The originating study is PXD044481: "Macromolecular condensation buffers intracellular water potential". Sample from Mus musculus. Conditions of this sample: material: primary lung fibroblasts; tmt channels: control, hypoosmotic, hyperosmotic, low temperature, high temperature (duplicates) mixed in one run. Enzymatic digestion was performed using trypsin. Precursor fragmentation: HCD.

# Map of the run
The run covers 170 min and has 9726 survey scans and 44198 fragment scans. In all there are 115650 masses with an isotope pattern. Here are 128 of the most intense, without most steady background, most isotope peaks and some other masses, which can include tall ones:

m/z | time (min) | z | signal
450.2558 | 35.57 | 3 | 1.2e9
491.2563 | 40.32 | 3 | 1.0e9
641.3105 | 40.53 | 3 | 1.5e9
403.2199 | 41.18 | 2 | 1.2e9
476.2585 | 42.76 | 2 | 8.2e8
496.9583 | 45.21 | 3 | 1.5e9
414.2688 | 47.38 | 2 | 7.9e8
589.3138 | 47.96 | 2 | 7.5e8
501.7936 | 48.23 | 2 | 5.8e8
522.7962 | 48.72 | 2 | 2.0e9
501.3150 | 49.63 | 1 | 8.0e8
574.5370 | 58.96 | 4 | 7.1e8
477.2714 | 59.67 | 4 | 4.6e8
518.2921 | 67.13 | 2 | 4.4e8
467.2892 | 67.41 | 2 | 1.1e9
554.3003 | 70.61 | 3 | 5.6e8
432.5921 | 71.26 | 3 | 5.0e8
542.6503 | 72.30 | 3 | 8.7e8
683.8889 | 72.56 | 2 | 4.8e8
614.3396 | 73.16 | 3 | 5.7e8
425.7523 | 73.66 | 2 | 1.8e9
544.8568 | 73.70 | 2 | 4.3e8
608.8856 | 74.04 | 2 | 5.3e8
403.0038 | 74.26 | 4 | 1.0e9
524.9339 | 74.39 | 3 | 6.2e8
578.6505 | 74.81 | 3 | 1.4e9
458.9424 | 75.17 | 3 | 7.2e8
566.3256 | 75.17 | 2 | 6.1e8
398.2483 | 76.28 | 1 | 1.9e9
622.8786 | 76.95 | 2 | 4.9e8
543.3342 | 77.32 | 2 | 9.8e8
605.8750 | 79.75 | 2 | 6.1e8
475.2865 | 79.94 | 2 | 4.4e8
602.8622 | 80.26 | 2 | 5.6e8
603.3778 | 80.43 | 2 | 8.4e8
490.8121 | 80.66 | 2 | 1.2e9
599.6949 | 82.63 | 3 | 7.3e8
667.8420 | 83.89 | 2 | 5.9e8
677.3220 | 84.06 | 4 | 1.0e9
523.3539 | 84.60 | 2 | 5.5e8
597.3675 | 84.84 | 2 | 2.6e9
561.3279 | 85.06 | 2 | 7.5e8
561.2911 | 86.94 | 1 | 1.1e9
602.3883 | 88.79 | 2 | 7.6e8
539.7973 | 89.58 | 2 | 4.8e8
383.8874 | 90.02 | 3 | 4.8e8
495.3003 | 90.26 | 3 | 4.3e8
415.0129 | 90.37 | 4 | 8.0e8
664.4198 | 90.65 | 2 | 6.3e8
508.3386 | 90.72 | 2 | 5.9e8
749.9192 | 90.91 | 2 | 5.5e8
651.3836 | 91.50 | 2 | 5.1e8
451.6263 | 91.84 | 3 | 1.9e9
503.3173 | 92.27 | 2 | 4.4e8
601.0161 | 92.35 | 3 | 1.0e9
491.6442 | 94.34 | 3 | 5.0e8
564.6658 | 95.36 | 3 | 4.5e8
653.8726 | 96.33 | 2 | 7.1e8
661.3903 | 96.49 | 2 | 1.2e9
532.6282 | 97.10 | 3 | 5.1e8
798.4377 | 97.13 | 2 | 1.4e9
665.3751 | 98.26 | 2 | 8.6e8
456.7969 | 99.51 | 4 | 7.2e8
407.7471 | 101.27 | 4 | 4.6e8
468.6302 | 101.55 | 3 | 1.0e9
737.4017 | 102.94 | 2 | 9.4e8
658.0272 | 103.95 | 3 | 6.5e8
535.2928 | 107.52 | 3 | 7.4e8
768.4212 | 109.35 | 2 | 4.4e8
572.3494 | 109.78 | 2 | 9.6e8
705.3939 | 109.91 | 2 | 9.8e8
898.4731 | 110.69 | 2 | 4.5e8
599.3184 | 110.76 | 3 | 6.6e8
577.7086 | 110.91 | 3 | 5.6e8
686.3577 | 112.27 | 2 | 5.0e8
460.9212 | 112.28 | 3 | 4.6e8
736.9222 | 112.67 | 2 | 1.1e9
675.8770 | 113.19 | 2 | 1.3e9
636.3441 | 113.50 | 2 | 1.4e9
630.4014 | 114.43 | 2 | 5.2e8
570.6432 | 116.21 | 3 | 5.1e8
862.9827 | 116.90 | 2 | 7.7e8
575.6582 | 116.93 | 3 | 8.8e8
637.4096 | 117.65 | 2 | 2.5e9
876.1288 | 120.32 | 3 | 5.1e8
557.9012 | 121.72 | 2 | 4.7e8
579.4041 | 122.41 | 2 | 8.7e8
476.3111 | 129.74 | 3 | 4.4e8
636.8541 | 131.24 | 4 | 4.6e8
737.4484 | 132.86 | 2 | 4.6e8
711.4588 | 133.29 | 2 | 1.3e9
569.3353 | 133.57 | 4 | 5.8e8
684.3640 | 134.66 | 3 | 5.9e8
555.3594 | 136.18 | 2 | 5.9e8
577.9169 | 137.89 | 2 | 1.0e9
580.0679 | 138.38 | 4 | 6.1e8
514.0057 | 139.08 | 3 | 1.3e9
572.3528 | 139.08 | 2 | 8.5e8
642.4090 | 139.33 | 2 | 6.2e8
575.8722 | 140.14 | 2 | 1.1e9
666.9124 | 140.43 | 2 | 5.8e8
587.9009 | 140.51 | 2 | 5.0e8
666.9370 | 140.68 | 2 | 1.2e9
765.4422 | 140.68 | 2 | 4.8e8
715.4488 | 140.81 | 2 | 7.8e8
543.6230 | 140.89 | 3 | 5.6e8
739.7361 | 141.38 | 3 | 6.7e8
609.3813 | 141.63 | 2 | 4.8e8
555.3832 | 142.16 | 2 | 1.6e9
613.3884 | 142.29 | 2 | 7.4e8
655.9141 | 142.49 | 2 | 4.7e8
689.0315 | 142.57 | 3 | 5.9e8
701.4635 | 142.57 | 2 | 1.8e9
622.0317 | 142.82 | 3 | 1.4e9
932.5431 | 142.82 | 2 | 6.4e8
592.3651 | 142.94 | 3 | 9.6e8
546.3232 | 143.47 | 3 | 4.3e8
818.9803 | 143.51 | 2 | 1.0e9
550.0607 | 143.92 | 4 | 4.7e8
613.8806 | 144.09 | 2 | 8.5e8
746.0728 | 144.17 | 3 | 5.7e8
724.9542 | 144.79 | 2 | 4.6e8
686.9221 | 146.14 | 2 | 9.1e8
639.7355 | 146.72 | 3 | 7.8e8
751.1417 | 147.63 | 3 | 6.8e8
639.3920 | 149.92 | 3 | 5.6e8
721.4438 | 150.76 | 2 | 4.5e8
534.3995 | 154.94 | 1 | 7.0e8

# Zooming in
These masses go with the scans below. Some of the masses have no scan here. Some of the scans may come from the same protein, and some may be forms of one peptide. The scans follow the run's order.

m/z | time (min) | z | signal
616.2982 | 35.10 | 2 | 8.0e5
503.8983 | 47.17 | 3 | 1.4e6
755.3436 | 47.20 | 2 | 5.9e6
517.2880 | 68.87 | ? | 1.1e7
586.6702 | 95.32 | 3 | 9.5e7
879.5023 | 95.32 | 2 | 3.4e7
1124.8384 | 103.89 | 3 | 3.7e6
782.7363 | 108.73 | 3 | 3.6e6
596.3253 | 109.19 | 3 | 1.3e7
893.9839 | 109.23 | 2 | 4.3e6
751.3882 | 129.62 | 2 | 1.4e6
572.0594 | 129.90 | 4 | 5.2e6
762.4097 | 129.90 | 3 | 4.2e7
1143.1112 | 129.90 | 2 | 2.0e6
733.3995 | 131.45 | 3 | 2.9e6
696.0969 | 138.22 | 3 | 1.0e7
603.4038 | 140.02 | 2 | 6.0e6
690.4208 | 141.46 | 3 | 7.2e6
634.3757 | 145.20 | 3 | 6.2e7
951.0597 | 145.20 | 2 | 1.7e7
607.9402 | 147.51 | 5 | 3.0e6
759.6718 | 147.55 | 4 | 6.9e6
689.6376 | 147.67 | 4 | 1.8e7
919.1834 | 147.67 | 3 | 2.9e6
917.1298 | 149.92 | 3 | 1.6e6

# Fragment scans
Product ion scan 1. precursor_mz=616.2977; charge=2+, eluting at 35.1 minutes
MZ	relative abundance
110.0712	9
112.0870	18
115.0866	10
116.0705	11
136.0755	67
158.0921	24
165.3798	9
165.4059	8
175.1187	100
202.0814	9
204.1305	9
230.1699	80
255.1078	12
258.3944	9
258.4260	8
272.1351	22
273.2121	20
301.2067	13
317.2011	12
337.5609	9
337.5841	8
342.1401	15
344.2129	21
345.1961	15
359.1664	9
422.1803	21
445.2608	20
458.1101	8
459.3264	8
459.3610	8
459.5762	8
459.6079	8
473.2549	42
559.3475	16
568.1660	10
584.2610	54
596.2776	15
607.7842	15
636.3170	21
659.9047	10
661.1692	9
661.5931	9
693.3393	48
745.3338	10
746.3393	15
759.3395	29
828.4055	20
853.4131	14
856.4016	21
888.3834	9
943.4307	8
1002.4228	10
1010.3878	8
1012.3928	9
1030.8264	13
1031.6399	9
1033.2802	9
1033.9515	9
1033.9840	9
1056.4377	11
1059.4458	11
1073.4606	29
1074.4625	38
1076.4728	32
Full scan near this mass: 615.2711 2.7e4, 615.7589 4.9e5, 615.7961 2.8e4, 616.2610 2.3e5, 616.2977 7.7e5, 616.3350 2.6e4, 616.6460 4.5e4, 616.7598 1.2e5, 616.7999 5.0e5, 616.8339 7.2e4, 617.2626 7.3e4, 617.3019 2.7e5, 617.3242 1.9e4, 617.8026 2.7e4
Peak identities: y1 +R (175.1187), y5 (596.2776), y6 +Y (759.3395), y7 +E (888.3834), b1 +[+229.1629]-N (344.2129), b2 +E (473.2549), b3 +Y (636.3170), b4 +G (693.3393), b5 +Y (856.4016), b6 +S (943.4307), y1-NH3 (158.0921), y2-NH3 (272.1351), y3-NH3 (359.1664), a2 (445.2608), a5 (828.4055), p-NH3++ (607.7842), R-NH3 immonium (112.0870), Y immonium (136.0755), intact tag (230.1699)
Putative IDs:
1) [+229.1629]-NEYGYSNR	very strong, 99%

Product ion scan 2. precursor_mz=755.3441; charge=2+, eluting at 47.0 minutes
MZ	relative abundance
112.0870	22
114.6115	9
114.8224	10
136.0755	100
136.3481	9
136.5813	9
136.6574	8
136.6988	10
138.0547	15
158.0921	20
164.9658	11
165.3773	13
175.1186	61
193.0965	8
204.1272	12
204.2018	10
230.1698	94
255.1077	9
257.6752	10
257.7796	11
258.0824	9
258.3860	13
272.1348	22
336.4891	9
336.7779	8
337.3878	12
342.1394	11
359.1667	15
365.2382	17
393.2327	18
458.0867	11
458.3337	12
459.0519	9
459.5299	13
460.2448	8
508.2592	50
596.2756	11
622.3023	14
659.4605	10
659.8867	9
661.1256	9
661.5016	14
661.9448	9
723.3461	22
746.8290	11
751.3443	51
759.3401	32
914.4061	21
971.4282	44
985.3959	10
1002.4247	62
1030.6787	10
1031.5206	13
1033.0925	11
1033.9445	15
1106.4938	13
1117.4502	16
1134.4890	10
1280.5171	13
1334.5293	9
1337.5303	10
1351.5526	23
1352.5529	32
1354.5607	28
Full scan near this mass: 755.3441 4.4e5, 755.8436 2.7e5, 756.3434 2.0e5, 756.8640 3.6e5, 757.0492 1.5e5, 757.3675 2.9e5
Against scan 1, this peptide measures about 278.09 Da heavier. Recurring here: that scan's y1, y5 and y6. Shifted by that mass: that scan's b1 to 622.3023 (b3 here), b2 to 751.3443 (b4 here), b3 to 914.4061 (b5 here), b4 to 971.4282 (b6 here), b5 to 1134.4890 (b7 here).
Peak identities: y1 +R (175.1186), y5 (596.2756), y6 +Y (759.3401), y8 +NE (1002.4247), y9 +D (1117.4502), b1 +[+229.1629]-Y (393.2327), b2 +D (508.2592), b3 +N (622.3023), b4 +E (751.3443), b5 +Y (914.4061), b6 +G (971.4282), b7 +Y (1134.4890), y1-NH3 (158.0921), y2-NH3 (272.1348), y3-NH3 (359.1667), y8-NH3 (985.3959), a1 (365.2382), a4 (723.3461), a7 (1106.4938), p-NH3++ (746.8290), R-NH3 immonium (112.0870), Y immonium (136.0755), intact tag (230.1698)
Putative IDs:
1) [+229.1629]-YDNEYGYSNR	very strong, 99%

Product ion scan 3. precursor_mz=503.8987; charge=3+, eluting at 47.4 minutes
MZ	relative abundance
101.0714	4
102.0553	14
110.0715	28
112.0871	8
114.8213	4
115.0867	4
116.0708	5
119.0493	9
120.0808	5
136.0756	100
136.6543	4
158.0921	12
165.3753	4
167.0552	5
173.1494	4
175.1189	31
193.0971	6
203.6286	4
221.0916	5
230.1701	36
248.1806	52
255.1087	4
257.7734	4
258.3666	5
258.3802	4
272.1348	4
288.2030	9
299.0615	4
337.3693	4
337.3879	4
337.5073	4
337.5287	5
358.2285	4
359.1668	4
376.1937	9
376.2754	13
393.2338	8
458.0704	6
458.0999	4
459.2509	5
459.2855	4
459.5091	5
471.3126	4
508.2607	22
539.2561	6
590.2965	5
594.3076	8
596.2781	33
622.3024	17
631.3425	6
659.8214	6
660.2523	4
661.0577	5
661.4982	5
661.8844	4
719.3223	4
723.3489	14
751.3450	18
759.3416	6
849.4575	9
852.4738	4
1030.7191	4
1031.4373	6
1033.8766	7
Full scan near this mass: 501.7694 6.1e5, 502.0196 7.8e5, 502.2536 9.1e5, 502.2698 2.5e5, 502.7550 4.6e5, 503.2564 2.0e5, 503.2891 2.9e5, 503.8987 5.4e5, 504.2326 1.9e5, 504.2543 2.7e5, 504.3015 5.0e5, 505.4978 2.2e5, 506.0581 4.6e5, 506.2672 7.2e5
Same neutral mass as scan 2, at another charge and at about the same time. The peaks in common include scan 2's b1, b2, b3, b4, y1, y5 and y6.
Peak identities: y1 +R (175.1189), y3 +SN (376.1937), y4 +Y (539.2561), y5 +G (596.2781), y6 +Y (759.3416), b1 +[+229.1629]-Y (393.2338), b2 +D (508.2607), b3 +N (622.3024), b4 +E (751.3450), y1-NH3 (158.0921), y2-NH3 (272.1348), y3-NH3 (359.1668), a3 (594.3076), a4 (723.3489), internal-YG-CO (193.0971), internal-YG (221.0916), E immonium (102.0553), R-NH3 immonium (112.0871), Y immonium (136.0756), intact tag (230.1701)
Putative IDs:
1) [+229.1629]-YDNEYGYSNR	very strong, 99%

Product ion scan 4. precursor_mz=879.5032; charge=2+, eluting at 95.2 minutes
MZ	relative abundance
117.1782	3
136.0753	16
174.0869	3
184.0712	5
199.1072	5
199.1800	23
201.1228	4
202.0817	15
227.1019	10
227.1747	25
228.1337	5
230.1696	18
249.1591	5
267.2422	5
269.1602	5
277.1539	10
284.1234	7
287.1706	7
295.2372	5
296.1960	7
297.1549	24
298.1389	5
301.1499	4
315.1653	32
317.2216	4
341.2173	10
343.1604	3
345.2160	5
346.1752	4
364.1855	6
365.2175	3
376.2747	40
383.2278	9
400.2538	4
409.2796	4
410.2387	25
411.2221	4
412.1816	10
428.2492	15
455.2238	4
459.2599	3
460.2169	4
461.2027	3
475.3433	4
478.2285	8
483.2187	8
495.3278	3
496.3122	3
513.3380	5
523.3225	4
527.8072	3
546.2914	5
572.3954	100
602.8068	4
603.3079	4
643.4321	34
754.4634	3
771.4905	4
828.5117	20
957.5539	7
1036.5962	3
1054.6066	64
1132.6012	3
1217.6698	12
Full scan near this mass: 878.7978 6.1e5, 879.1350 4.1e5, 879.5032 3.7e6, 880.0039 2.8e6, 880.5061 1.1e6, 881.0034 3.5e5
Peak identities: y1 +K[+229.1629] (376.2747), y2 +V (475.3433), y3 +P (572.3954), y4 +A (643.4321), y5 +Q (771.4905), y6 +G (828.5117), y7 +E (957.5539), y8 +P (1054.6066), y8++ (527.8072), y9 +Y (1217.6698), b2 +LI (227.1747), b3 +N (341.2173), b4 +S (428.2492), y5-NH3 (754.4634), y8-H2O (1036.5962), b4-H2O (410.2387), b4-NH3 (411.2221), b5-H2O (523.3225), a2 (199.1800), a4 (400.2538), internal-NS-CO (174.0869), internal-NS-H2O (184.0712), internal-PE-CO (199.1072), internal-SL (201.1228), internal-NS (202.0817), internal-PE (227.1019), internal-IN (228.1337), internal-LY-CO (249.1591), internal-LY (277.1539), internal-PEG (284.1234), internal-QAP (297.1549), internal-INS (315.1653), internal-SLY-H2O (346.1752), internal-SLY (364.1855), internal-PEGQ (412.1816), internal-NSLY (478.2285), internal-PEGQA (483.2187), Y immonium (136.0753), intact tag (230.1696)
Putative IDs:
1) LINSLYPEGQAPVK[+229.1629]	very strong, 99%

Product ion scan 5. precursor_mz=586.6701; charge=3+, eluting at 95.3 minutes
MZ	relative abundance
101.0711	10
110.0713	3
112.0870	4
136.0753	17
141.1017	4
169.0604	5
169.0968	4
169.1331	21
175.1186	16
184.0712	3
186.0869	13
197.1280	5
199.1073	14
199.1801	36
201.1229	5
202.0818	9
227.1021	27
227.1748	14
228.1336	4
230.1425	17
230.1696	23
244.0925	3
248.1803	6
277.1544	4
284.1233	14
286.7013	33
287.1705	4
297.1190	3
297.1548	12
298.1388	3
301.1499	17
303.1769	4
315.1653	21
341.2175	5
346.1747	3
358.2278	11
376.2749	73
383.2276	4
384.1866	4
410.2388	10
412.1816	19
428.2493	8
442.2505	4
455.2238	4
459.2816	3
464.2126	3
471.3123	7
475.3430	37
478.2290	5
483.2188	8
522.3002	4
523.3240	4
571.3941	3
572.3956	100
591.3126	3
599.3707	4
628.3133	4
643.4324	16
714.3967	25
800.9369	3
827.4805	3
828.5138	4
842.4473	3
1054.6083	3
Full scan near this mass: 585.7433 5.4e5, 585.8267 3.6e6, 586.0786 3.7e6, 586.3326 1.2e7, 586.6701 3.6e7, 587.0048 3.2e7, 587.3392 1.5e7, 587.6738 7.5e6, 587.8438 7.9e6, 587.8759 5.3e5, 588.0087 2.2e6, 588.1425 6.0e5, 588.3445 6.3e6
Same neutral mass as scan 4, at another charge and at about the same time. The peaks in common include that scan's b3, b4, y1, y2, y3, y4, y6 and y8.
Peak identities: y1 +K[+229.1629] (376.2749), y2 +V (475.3430), y3 +P (572.3956), y3++ (286.7013), y4 +A (643.4324), y6 +GQ (828.5138), y8 +PE (1054.6083), b2 +LI (227.1748), b3 +N (341.2175), b4 +S (428.2493), b4-H2O (410.2388), b5-H2O (523.3240), a2 (199.1801), internal-AP-CO (141.1017), internal-AP (169.0968), internal-PV-CO (169.1331), internal-NS-H2O (184.0712), internal-GQ (186.0869), internal-PV (197.1280), internal-PE-CO (199.1073), internal-SL (201.1229), internal-NS (202.0818), internal-PE (227.1021), internal-IN (228.1336), internal-LY (277.1544), internal-PEG (284.1233), internal-QAP (297.1548), internal-INS (315.1653), internal-PEGQ (412.1816), internal-NSLY (478.2290), internal-PEGQA (483.2188), Q immonium (101.0711), Y immonium (136.0753), intact tag (230.1696)
Putative IDs:
1) LINSLYPEGQAPVK[+229.1629]	very strong, 99%

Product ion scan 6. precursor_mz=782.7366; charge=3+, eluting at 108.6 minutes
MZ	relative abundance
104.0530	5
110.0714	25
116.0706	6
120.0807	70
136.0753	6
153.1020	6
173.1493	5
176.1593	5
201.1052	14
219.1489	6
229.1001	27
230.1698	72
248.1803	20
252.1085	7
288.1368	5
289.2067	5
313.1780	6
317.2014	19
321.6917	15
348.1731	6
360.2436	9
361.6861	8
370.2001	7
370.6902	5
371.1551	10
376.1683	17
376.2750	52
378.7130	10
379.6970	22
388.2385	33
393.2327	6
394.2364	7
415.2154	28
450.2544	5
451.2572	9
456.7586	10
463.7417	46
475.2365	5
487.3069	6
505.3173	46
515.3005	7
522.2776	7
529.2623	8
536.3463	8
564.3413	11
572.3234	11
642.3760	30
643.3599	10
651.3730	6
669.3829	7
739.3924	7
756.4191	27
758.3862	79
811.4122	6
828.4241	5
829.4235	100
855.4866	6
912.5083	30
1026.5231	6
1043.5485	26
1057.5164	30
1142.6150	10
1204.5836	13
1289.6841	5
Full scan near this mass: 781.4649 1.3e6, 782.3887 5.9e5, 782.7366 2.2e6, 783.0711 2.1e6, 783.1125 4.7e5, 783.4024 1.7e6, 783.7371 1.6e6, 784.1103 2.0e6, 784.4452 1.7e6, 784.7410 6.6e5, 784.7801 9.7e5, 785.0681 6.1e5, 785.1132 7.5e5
Peak identities: y1 +K[+229.1629] (376.2750), y2 +E (505.3173), y3 +H (642.3760), y3++ (321.6917), y4 +N (756.4191), y4++ (378.7130), y5 +V (855.4866), y6 +G (912.5083), y6++ (456.7586), y7 +M (1043.5485), y7++ (522.2776), y8 +V (1142.6150), y9 +F (1289.6841), b1 +[+229.1629]-S (317.2014), b2 +A (388.2385), b4 +PS (572.3234), b5 +A (643.3599), b6 +D (758.3862), b7 +A (829.4235), b9 +PM (1057.5164), b10 +F (1204.5836), y2-H2O (487.3069), y3-NH3++ (313.1780), y4-NH3 (739.3924), y4-NH3++ (370.2001), y7-NH3 (1026.5231), b7-H2O (811.4122), a1 (289.2067), a2 (360.2436), internal-PM-CO (201.1052), internal-PM (229.1001), internal-NH (252.1085), internal-VMG (288.1368), internal-PSAD (371.1551), internal-PMF (376.1683), internal-PMFV (475.2365), M immonium (104.0530), H immonium (110.0714), F immonium (120.0807), intact tag (230.1698)
Putative IDs:
1) [+229.1629]-SAPSADAPMFVMGVNHEK[+229.1629]	very strong, 99%

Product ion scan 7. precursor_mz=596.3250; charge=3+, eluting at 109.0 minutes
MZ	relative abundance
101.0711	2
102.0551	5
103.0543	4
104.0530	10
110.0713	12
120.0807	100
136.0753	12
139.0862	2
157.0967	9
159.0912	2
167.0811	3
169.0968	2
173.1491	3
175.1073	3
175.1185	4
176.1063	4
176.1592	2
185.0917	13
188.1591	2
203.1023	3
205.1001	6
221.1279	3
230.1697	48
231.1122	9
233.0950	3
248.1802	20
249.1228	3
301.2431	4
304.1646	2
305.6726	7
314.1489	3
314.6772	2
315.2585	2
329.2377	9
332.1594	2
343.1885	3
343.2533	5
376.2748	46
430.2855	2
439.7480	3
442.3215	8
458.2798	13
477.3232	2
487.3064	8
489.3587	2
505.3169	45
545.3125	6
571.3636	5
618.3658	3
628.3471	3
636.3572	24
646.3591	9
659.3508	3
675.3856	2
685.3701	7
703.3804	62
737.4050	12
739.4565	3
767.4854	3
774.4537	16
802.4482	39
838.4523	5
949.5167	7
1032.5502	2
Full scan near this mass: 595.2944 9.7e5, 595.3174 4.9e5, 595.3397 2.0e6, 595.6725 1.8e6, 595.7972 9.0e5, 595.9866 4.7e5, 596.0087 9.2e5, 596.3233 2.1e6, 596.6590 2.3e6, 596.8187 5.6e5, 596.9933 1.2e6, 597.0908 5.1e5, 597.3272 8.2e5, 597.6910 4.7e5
Peak identities: y1 +K[+229.1629] (376.2748), y2 +E (505.3169), y3 +M (636.3572), y4 +T (737.4050), y5 +T (838.4523), b1 +[+229.1629]-V (329.2377), b2 +E (458.2798), b3 +S (545.3125), b4 +T (646.3591), b5 +G (703.3804), b6 +V (802.4482), b7 +F (949.5167), y2-H2O (487.3064), b4-H2O (628.3471), b5-H2O (685.3701), b8-H2O (1032.5502), a1 (301.2431), a2 (430.2855), a4 (618.3658), a5 (675.3856), a6 (774.4537), internal-GV (157.0967), internal-TT-CO (175.1073), internal-TT-H2O (185.0917), internal-TT (203.1023), internal-TM-CO (205.1001), internal-FT-CO (221.1279), internal-FT-H2O (231.1122), internal-TM (233.0950), internal-FT (249.1228), internal-GVF (304.1646), E immonium (102.0551), M immonium (104.0530), F immonium (120.0807), intact tag (230.1697)
Putative IDs:
1) [+229.1629]-VESTGVFTTMEK[+229.1629]	very strong, 99%

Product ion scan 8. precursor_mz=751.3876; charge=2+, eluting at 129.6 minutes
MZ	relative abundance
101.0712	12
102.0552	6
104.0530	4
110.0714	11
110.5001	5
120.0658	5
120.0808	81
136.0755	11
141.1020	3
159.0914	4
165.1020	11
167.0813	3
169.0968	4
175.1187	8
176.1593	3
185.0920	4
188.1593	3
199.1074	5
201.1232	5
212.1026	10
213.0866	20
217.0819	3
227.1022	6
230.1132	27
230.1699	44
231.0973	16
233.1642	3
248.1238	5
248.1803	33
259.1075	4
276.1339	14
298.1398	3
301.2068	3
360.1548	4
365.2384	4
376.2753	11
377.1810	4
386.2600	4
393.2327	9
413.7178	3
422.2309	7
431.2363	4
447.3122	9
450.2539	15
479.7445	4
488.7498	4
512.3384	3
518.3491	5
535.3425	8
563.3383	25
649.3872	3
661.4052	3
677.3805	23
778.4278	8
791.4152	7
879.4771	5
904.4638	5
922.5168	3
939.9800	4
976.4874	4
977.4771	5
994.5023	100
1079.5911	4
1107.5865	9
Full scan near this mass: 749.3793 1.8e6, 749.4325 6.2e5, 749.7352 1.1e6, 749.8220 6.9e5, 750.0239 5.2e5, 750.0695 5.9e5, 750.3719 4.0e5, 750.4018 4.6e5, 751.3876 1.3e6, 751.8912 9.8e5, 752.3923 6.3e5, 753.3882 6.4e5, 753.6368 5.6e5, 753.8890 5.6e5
Peak identities: y1 +T (120.0658), y2 +Q (248.1238), b1 +[+229.1629]-Y (393.2327), b2 +G (450.2539), b3 +I (563.3383), b4 +N (677.3805), b5 +T (778.4278), b6 +T (879.4771), b7 +D (994.5023), b8 +I (1107.5865), y1-H2O (102.0552), y2-H2O (230.1132), y2-NH3 (231.0973), y3-H2O (377.1810), b7-H2O (976.4874), b7-NH3 (977.4771), a1 (365.2384), a3 (535.3425), a4 (649.3872), a8 (1079.5911), internal-TD (217.0819), internal-FQ (276.1339), Q immonium (101.0712), F immonium (120.0808), Y immonium (136.0755), intact tag (230.1699)
Putative IDs:
1) [+229.1629]-YGINTTDIFQT	very strong, 99%

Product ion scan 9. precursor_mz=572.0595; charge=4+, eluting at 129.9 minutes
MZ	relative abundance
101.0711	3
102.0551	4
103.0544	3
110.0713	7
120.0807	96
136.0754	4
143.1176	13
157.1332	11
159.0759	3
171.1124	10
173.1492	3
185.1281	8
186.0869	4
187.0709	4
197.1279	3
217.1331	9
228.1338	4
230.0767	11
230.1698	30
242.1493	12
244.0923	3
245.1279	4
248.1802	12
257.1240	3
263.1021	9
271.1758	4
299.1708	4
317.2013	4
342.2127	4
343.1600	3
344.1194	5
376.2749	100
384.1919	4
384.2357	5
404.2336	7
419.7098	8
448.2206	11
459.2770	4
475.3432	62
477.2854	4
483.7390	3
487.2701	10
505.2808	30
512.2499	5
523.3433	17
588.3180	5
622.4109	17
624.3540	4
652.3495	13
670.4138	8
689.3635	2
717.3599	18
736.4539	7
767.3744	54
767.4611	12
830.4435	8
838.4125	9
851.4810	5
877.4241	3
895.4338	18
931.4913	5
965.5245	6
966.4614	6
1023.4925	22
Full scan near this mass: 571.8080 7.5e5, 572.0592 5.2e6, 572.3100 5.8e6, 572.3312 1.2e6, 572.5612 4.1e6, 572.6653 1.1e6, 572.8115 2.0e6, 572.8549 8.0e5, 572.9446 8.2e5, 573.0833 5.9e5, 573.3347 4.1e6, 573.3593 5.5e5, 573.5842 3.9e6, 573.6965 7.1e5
Peak identities: y1 +K[+229.1629] (376.2749), y2 +V (475.3432), y3 +F (622.4109), y4 +N (736.4539), y5 +D (851.4810), y6 +N (965.5245), b1 +[+229.1629]-S (317.2013), b2 +S (404.2336), b3 +T (505.2808), b4 +F (652.3495), b5 +D (767.3744), b6 +A (838.4125), b7 +G (895.4338), b9 +AG (1023.4925), b3-H2O (487.2701), b7-H2O (877.4241), a3 (477.2854), a4 (624.3540), internal-GI-CO (143.1176), internal-IA-CO (157.1332), internal-DA-CO (159.0759), internal-GI (171.1124), internal-IA (185.1281), internal-GAG (186.0869), internal-DA (187.0709), internal-LN (228.1338), internal-ND (230.0767), internal-AGI (242.1493), internal-DAG (244.0923), internal-AGAG (257.1240), internal-FD (263.1021), internal-ALN (299.1708), internal-LND (343.1600), internal-NDN (344.1194), F immonium (120.0807), intact tag (230.1698)
Putative IDs:
1) [+229.1629]-SSTFDAGAGIALNDNFVK[+229.1629]	very strong, 99%

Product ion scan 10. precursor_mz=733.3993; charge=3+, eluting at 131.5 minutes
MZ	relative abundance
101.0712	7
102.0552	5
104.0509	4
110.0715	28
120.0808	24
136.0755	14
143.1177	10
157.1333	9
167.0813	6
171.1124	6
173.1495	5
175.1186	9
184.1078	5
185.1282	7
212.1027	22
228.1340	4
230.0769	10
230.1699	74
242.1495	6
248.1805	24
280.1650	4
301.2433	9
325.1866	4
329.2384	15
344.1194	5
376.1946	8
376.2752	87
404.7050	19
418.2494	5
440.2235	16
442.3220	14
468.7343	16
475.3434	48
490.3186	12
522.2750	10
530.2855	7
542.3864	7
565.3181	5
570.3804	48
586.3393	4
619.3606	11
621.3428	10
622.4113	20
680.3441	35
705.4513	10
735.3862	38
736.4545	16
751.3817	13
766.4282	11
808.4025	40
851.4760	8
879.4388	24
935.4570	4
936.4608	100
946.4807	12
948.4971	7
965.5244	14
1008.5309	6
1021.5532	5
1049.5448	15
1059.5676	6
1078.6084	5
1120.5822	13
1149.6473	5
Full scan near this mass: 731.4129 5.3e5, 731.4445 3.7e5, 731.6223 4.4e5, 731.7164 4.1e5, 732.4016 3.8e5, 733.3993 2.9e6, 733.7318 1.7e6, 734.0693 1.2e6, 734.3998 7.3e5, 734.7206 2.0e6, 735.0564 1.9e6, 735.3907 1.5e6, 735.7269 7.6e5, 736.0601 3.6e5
Against scan 9, the neutral mass is about 87.03 Da lighter. Recurring here: scan 9's y1, y2, y3, y4, y5 and y6. Shifted by that mass: that scan's b3 to 418.2494 (b2 here), b4 to 565.3181 (b3 here), b5 to 680.3441 (b4 here), b6 to 751.3817 (b5 here), b7 to 808.4025 (b6 here).
Peak identities: y1 +K[+229.1629] (376.2752), y2 +V (475.3434), y3 +F (622.4113), y4 +N (736.4545), y5 +D (851.4760), y6 +N (965.5244), y7 +L (1078.6084), y8 +A (1149.6473), b2 +[+229.1629]-ST (418.2494), b3 +F (565.3181), b4 +D (680.3441), b5 +A (751.3817), b6 +G (808.4025), b7 +A (879.4388), b8 +G (936.4608), b9 +I (1049.5448), b10 +A (1120.5822), y6-NH3 (948.4971), a9 (1021.5532), internal-GI-CO (143.1177), internal-IA-CO (157.1333), internal-GI (171.1124), internal-IA (185.1282), internal-LN (228.1340), internal-ND (230.0769), internal-AGI (242.1495), internal-NDN (344.1194), F immonium (120.0808), intact tag (230.1699)
Putative IDs:
1) [+229.1629]-STFDAGAGIALNDNFVK[+229.1629]	very strong, 99%

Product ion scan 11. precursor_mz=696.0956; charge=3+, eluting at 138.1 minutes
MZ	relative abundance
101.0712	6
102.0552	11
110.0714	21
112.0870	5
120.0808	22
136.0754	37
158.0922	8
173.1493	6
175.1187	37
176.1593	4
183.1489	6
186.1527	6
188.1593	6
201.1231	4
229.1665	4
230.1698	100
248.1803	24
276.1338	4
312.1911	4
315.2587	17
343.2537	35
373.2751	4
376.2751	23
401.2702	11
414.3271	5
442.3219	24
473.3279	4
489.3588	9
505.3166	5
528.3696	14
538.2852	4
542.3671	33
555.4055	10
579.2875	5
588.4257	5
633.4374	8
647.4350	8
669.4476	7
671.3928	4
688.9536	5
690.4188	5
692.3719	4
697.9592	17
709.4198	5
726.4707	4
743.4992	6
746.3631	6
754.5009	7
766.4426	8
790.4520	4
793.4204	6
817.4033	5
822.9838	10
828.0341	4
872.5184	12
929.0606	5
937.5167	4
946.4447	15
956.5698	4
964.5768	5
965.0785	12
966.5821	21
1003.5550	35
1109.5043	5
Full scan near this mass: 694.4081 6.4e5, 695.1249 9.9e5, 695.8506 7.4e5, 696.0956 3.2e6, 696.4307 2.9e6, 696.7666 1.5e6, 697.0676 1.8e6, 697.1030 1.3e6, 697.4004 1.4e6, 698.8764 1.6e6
Peak identities: y1 +R (175.1187), y4 +FQE (579.2875), y5 +I (692.3719), y6 +T (793.4204), y8 +PI (1003.5550), y10++ +GK[+229.1629] (709.4198), y11++ +N (766.4426), y12++ +I (822.9838), y13++ +V (872.5184), b1 +[+229.1629]-L (343.2537), b2 +V (442.3219), b3 +I (555.4055), b4 +N (669.4476), b5 +G (726.4707), b6++ +K[+229.1629] (542.3671), b8++ +PI (647.4350), b9++ +T (697.9592), b10++ +I (754.5009), b11++ +F (828.0341), y1-NH3 (158.0922), b9-H2O++ (688.9536), a1 (315.2587), a2 (414.3271), p-NH3+++ (690.4188), internal-FQ (276.1338), internal-PIT (312.1911), Q immonium (101.0712), E immonium (102.0552), R-NH3 immonium (112.0870), F immonium (120.0808), intact tag (230.1698)
Putative IDs:
1) [+229.1629]-LVINGK[+229.1629]PITIFQER	very strong, 99%

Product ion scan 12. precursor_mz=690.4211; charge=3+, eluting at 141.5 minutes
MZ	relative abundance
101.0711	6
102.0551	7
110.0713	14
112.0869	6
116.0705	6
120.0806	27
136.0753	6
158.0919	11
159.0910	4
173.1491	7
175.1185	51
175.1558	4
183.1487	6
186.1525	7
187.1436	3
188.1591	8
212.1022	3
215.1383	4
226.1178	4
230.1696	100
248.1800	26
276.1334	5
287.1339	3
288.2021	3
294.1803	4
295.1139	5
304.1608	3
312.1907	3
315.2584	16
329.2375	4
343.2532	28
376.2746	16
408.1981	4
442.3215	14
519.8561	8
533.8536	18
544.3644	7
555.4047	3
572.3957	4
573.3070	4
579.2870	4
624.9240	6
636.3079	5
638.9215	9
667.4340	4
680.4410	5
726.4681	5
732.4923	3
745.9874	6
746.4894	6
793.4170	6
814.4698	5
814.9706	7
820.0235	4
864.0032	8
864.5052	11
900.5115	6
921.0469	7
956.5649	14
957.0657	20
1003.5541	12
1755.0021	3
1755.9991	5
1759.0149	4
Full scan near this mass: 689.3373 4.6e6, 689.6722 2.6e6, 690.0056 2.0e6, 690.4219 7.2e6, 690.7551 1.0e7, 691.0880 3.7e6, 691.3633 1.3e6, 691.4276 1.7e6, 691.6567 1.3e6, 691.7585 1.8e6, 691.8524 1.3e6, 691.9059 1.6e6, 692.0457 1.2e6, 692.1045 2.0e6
Relative to scan 11, this peptide measures about 17.02 Da lighter. The peaks in common include scan 11's b1, b2, b3, y1, y4, y6 and y8. Shifted by that mass, divided by the ion's charge: that scan's b6++ to 533.8536, b8++ to 638.9215, b10++ to 745.9874, y12++ to 814.4698, y13++ to 864.0032.
Peak identities: y1 +R (175.1185), y2 +E (304.1608), y4 +FQ (579.2870), y6 +TI (793.4170), y8 +PI (1003.5541), y12++ (814.4698), y13++ +V (864.0032), b1 +[+229.1629]-L (343.2532), b2 +V (442.3215), b3 +I (555.4047), b6++ +N[-17.0265]GK[+229.1629] (533.8536), b8++ +PI (638.9215), b10++ +TI (745.9874), y1-NH3 (158.0919), y2-NH3 (287.1339), b9-H2O++ (680.4410), a1 (315.2584), internal-PIT-H2O (294.1803), internal-PIT (312.1907), Q immonium (101.0711), E immonium (102.0551), R-NH3 immonium (112.0869), F immonium (120.0806), intact tag (230.1696), b10++ isotope (746.4894), y12++ isotope (814.9706), y13++ isotope (864.5052)
Putative IDs:
1) [+229.1629]-LVIN[-17.0265]GK[+229.1629]PITIFQER	moderate, 75%

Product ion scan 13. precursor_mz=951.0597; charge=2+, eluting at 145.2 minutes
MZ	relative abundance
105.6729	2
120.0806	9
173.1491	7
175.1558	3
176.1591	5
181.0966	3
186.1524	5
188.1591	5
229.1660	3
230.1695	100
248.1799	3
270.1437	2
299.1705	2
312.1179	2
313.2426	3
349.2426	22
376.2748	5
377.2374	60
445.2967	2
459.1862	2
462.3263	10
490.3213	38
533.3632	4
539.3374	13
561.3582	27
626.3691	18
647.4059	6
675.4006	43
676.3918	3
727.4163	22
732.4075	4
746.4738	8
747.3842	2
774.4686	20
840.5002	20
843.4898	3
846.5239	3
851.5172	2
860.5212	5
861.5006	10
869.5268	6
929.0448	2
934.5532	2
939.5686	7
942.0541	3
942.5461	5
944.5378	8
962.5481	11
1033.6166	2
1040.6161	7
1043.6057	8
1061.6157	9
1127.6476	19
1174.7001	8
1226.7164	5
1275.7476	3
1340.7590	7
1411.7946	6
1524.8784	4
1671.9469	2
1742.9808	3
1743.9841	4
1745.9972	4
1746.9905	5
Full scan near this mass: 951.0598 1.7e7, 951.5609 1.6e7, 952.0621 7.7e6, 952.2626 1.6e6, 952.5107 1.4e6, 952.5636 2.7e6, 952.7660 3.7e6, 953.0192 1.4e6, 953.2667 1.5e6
Peak identities: y2 +K[+229.1629]Y (539.3374), y3 +S (626.3691), y4 +T (727.4163), y5 +L (840.5002), y6 +V (939.5686), y7 +T (1040.6161), y8 +S (1127.6476), y9 +V (1226.7164), y10 +N (1340.7590), y11 +A (1411.7946), y12 +L (1524.8784), b1 +[+229.1629]-F (377.2374), b2 +L (490.3213), b3 +A (561.3582), b4 +N (675.4006), b5 +V (774.4686), b6 +S (861.5006), b7 +T (962.5481), b8 +V (1061.6157), b9 +L (1174.7001), b10 +T (1275.7476), b12++ +SK[+229.1629] (860.5212), b6-H2O (843.4898), b7-H2O (944.5378), b8-H2O (1043.6057), b12-H2O++ (851.5172), a1 (349.2426), a2 (462.3263), a3 (533.3632), a4 (647.4059), a5 (746.4738), a7 (934.5532), a8 (1033.6166), p-H2O++ (942.0541), p-NH3++ (942.5461), internal-LAN (299.1705), internal-SK[+229.1629] (445.2967), F immonium (120.0806), intact tag (230.1695)
Putative IDs:
1) [+229.1629]-FLANVSTVLTSK[+229.1629]Y	very strong, 99%

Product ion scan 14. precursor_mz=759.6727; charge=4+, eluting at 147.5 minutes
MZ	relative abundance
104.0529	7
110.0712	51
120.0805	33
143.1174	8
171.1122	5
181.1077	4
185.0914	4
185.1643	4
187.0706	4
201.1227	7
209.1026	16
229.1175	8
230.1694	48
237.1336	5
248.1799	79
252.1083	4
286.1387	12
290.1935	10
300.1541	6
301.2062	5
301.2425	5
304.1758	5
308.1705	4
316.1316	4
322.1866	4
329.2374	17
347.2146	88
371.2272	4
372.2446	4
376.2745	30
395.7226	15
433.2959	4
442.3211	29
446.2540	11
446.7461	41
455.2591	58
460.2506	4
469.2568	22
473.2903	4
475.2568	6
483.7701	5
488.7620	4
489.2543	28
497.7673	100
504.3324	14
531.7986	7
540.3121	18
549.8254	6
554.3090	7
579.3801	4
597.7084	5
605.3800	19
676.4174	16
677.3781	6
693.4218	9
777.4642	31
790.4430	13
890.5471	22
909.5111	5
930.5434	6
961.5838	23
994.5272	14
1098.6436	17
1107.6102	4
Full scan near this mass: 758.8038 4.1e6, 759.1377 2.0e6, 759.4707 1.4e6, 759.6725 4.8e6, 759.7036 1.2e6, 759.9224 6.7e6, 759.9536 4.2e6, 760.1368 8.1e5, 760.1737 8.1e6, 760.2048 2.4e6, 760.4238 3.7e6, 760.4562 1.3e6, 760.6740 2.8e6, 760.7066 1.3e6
Peak identities: y1 +K[+229.1629] (376.2745), y2 +Q (504.3324), y3 +T (605.3800), y4 +A (676.4174), y5 +T (777.4642), y6 +I (890.5471), y7 +A (961.5838), y8 +H (1098.6436), y8++ (549.8254), b1 +[+229.1629]-V (329.2374), b2 +I (442.3211), b3 +H (579.3801), b3++ (290.1935), b5 +D[-18.0106]N (790.4430), b5++ (395.7226), b6++ +F (469.2568), b7 +G (994.5272), b7++ (497.7673), b8 +I (1107.6102), b8++ (554.3090), b6-H2O++ (460.2506), b7-H2O++ (488.7620), b7-NH3++ (489.2543), a1 (301.2425), internal-GI-CO (143.1174), internal-GI (171.1122), internal-HA-CO (181.1077), internal-EG (187.0706), internal-TV (201.1227), internal-HA (209.1026), internal-VE (229.1175), internal-VH (237.1336), internal-VEG (286.1387), internal-EGL (300.1541), internal-VHA (308.1705), internal-HAI (322.1866), M immonium (104.0529), H immonium (110.0712), F immonium (120.0805), intact tag (230.1694)
Putative IDs:
1) [+229.1629]-VIHD[-18.0106]NFGIVEGLMTTVHAITATQK[+229.1629]	strong, 85%

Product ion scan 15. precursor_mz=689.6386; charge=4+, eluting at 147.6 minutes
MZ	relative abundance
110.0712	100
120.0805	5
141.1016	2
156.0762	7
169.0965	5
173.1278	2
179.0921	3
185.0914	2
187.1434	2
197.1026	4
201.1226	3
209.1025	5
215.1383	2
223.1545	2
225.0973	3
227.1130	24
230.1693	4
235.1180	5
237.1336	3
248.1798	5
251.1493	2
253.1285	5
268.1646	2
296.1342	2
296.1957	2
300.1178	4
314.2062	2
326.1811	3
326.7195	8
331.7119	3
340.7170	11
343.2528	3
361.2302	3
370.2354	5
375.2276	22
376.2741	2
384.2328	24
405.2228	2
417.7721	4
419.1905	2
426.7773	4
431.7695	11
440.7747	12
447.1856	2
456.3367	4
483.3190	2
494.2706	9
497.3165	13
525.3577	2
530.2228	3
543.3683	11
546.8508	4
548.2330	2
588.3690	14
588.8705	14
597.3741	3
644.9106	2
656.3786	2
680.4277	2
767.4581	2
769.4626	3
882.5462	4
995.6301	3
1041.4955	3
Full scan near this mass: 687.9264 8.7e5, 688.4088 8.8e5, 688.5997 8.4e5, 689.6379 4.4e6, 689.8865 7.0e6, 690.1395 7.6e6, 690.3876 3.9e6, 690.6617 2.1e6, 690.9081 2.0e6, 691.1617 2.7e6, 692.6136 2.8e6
Peak identities: y2 +HA (227.1130), y3 +V (326.1811), y5 +PA (494.2706), y10 (1041.4955), b1 +[+229.1629]-L (343.2528), b2 +L (456.3367), b3 +S (543.3683), b4 +H (680.4277), b4++ (340.7170), b5 +S (767.4581), b5++ (384.2328), b6++ +L (440.7747), b7++ +L (497.3165), b8++ +V (546.8508), b9++ +T (597.3741), y2-H2O (209.1025), b3-H2O (525.3577), b4-H2O++ (331.7119), b5-H2O++ (375.2276), b6-H2O++ (431.7695), b9-H2O++ (588.3690), b10-H2O++ (644.9106), internal-PA-CO (141.1016), internal-PA (169.0965), internal-LS-CO (173.1278), internal-PS (185.0914), internal-TL-CO (187.1434), internal-SH-CO (197.1026), internal-LS (201.1226), internal-TL (215.1383), internal-HL-CO (223.1545), internal-SH (225.0973), internal-VH (237.1336), internal-HL (251.1493), internal-PAV (268.1646), internal-ASH (296.1342), internal-SLL-H2O (296.1957), internal-PSD (300.1178), internal-SLL (314.2062), internal-PAVH (405.2228), internal-PSDF (447.1856), internal-PSDFT (548.2330), H immonium (110.0712), F immonium (120.0805), intact tag (230.1693), b9-H2O++ isotope (588.8705)
Putative IDs:
1) [+229.1629]-LLSHSLLVTLASHLPSDFTPAVHA	very strong, 99%

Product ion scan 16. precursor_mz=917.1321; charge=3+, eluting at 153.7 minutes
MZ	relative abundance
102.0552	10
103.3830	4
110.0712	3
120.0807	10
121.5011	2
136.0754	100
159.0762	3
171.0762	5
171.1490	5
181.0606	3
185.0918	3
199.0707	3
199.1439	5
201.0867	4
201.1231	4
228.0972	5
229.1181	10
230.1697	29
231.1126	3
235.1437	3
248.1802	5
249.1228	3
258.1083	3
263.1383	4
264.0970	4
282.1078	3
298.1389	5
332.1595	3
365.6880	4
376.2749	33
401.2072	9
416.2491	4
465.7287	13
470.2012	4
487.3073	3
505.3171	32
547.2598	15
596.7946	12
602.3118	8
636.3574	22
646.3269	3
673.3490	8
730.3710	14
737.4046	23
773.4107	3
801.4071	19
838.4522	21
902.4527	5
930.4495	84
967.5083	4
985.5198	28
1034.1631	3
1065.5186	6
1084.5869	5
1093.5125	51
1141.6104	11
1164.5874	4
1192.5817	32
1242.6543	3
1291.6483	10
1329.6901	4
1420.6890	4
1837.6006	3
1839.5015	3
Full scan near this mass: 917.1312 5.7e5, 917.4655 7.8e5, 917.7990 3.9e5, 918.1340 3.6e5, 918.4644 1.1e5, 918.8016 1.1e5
Relative to scan 7, this peptide measures about 962.42 Da heavier. The peaks in common include scan 7's y1, y2, y3, y4 and y5. Moved by the same mass: scan 7's b1 to 1291.6483 (b10 here), b2 to 1420.6890 (b11 here).
Peak identities: y1 +K[+229.1629] (376.2749), y2 +E (505.3171), y3 +M (636.3574), y4 +T (737.4046), y5 +T (838.4522), y6 +F (985.5198), y7 +V (1084.5869), y8 +G (1141.6104), y9 +T (1242.6543), y10 +S (1329.6901), b1 +[+229.1629]-W (416.2491), b3 +GE (602.3118), b4 +A (673.3490), b5 +G (730.3710), b6 +A (801.4071), b7 +E (930.4495), b8 +Y (1093.5125), b9 +V (1192.5817), b10 +V (1291.6483), b11 +E (1420.6890), y2-H2O (487.3073), y6-H2O (967.5083), a6 (773.4107), a7 (902.4527), a8 (1065.5186), a9 (1164.5874), internal-TG (159.0762), internal-VV-CO (171.1490), internal-VV (199.1439), internal-EA (201.0867), internal-VE-CO (201.1231), internal-VE (229.1181), internal-FT-H2O (231.1126), internal-YV-CO (235.1437), internal-FT (249.1228), internal-GEA (258.1083), internal-YV (263.1383), E immonium (102.0552), F immonium (120.0807), Y immonium (136.0754), intact tag (230.1697)
Putative IDs:
1) [+229.1629]-WGEAGAEYVVESTGVFTTMEK[+229.1629]	very strong, 99%

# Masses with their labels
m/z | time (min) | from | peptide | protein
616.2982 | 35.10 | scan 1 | [+229.1629]-NEYGYSNR | Gapdh (or a close relative)
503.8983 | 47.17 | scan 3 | [+229.1629]-YDNEYGYSNR | Gapdh (or a close relative)
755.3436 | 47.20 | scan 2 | [+229.1629]-YDNEYGYSNR | Gapdh (or a close relative)
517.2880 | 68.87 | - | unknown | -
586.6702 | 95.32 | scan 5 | LINSLYPEGQAPVK[+229.1629] | Tagln2
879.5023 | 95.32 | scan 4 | LINSLYPEGQAPVK[+229.1629] | Tagln2
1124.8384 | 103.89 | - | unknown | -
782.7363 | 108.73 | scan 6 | [+229.1629]-SAPSADAPMFVMGVNHEK[+229.1629] | Gapdh
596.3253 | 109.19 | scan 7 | [+229.1629]-VESTGVFTTMEK[+229.1629] | Gapdh
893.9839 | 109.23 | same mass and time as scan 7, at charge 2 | [+229.1629]-VESTGVFTTMEK[+229.1629] | Gapdh
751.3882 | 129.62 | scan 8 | [+229.1629]-YGINTTDIFQT | Tagln2
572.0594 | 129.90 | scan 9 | [+229.1629]-SSTFDAGAGIALNDNFVK[+229.1629] | Gapdh
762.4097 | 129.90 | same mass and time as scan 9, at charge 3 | [+229.1629]-SSTFDAGAGIALNDNFVK[+229.1629] | Gapdh
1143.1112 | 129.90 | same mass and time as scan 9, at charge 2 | [+229.1629]-SSTFDAGAGIALNDNFVK[+229.1629] | Gapdh
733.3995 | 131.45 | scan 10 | [+229.1629]-STFDAGAGIALNDNFVK[+229.1629] | Gapdh
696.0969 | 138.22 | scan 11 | [+229.1629]-LVINGK[+229.1629]PITIFQER | Gapdh
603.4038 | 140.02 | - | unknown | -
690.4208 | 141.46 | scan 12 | [+229.1629]-LVIN[-17.0265]GK[+229.1629]PITIFQER (uncertain) | Gapdh, if the peptide is right
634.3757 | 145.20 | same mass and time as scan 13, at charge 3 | [+229.1629]-FLANVSTVLTSK[+229.1629]Y | HBA of Bos taurus (or a close relative), a contaminant
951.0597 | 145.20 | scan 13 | [+229.1629]-FLANVSTVLTSK[+229.1629]Y | HBA of Bos taurus (or a close relative), a contaminant
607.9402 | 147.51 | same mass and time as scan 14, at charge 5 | [+229.1629]-VIHD[-18.0106]NFGIVEGLMTTVHAITATQK[+229.1629] | Gapdh
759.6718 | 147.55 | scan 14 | [+229.1629]-VIHD[-18.0106]NFGIVEGLMTTVHAITATQK[+229.1629] | Gapdh
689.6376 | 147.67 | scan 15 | [+229.1629]-LLSHSLLVTLASHLPSDFTPAVHA | HBA of Bos taurus (or a close relative), a contaminant
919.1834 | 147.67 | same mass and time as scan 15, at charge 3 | [+229.1629]-LLSHSLLVTLASHLPSDFTPAVHA | HBA of Bos taurus (or a close relative), a contaminant
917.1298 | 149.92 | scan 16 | [+229.1629]-WGEAGAEYVVESTGVFTTMEK[+229.1629] | Gapdh

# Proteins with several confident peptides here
- Scans 1, 2, 3, 6, 7, 9, 10, 11, 14 and 16: 9 peptides of Glyceraldehyde-3-phosphate dehydrogenase (Gapdh, P16858). These scans cover residues 65-78, 85-105, 120-137, 161-184, 290-307 and 312-321 of its 333 residues. 2 of the peptides could also come from a close relative. Scan 12 may belong here too.
- Scans 4, 5 and 8: 2 peptides of Transgelin-2 (Tagln2, Q9WVA4). These scans cover residues 65-78 and 103-113 of its 199 residues.
- Scans 13 and 15: 2 peptides of Hemoglobin subunit alpha (HBA, P01966, Bos taurus), a common contaminant. These scans cover residues 101-124 and 129-141 of its 142 residues.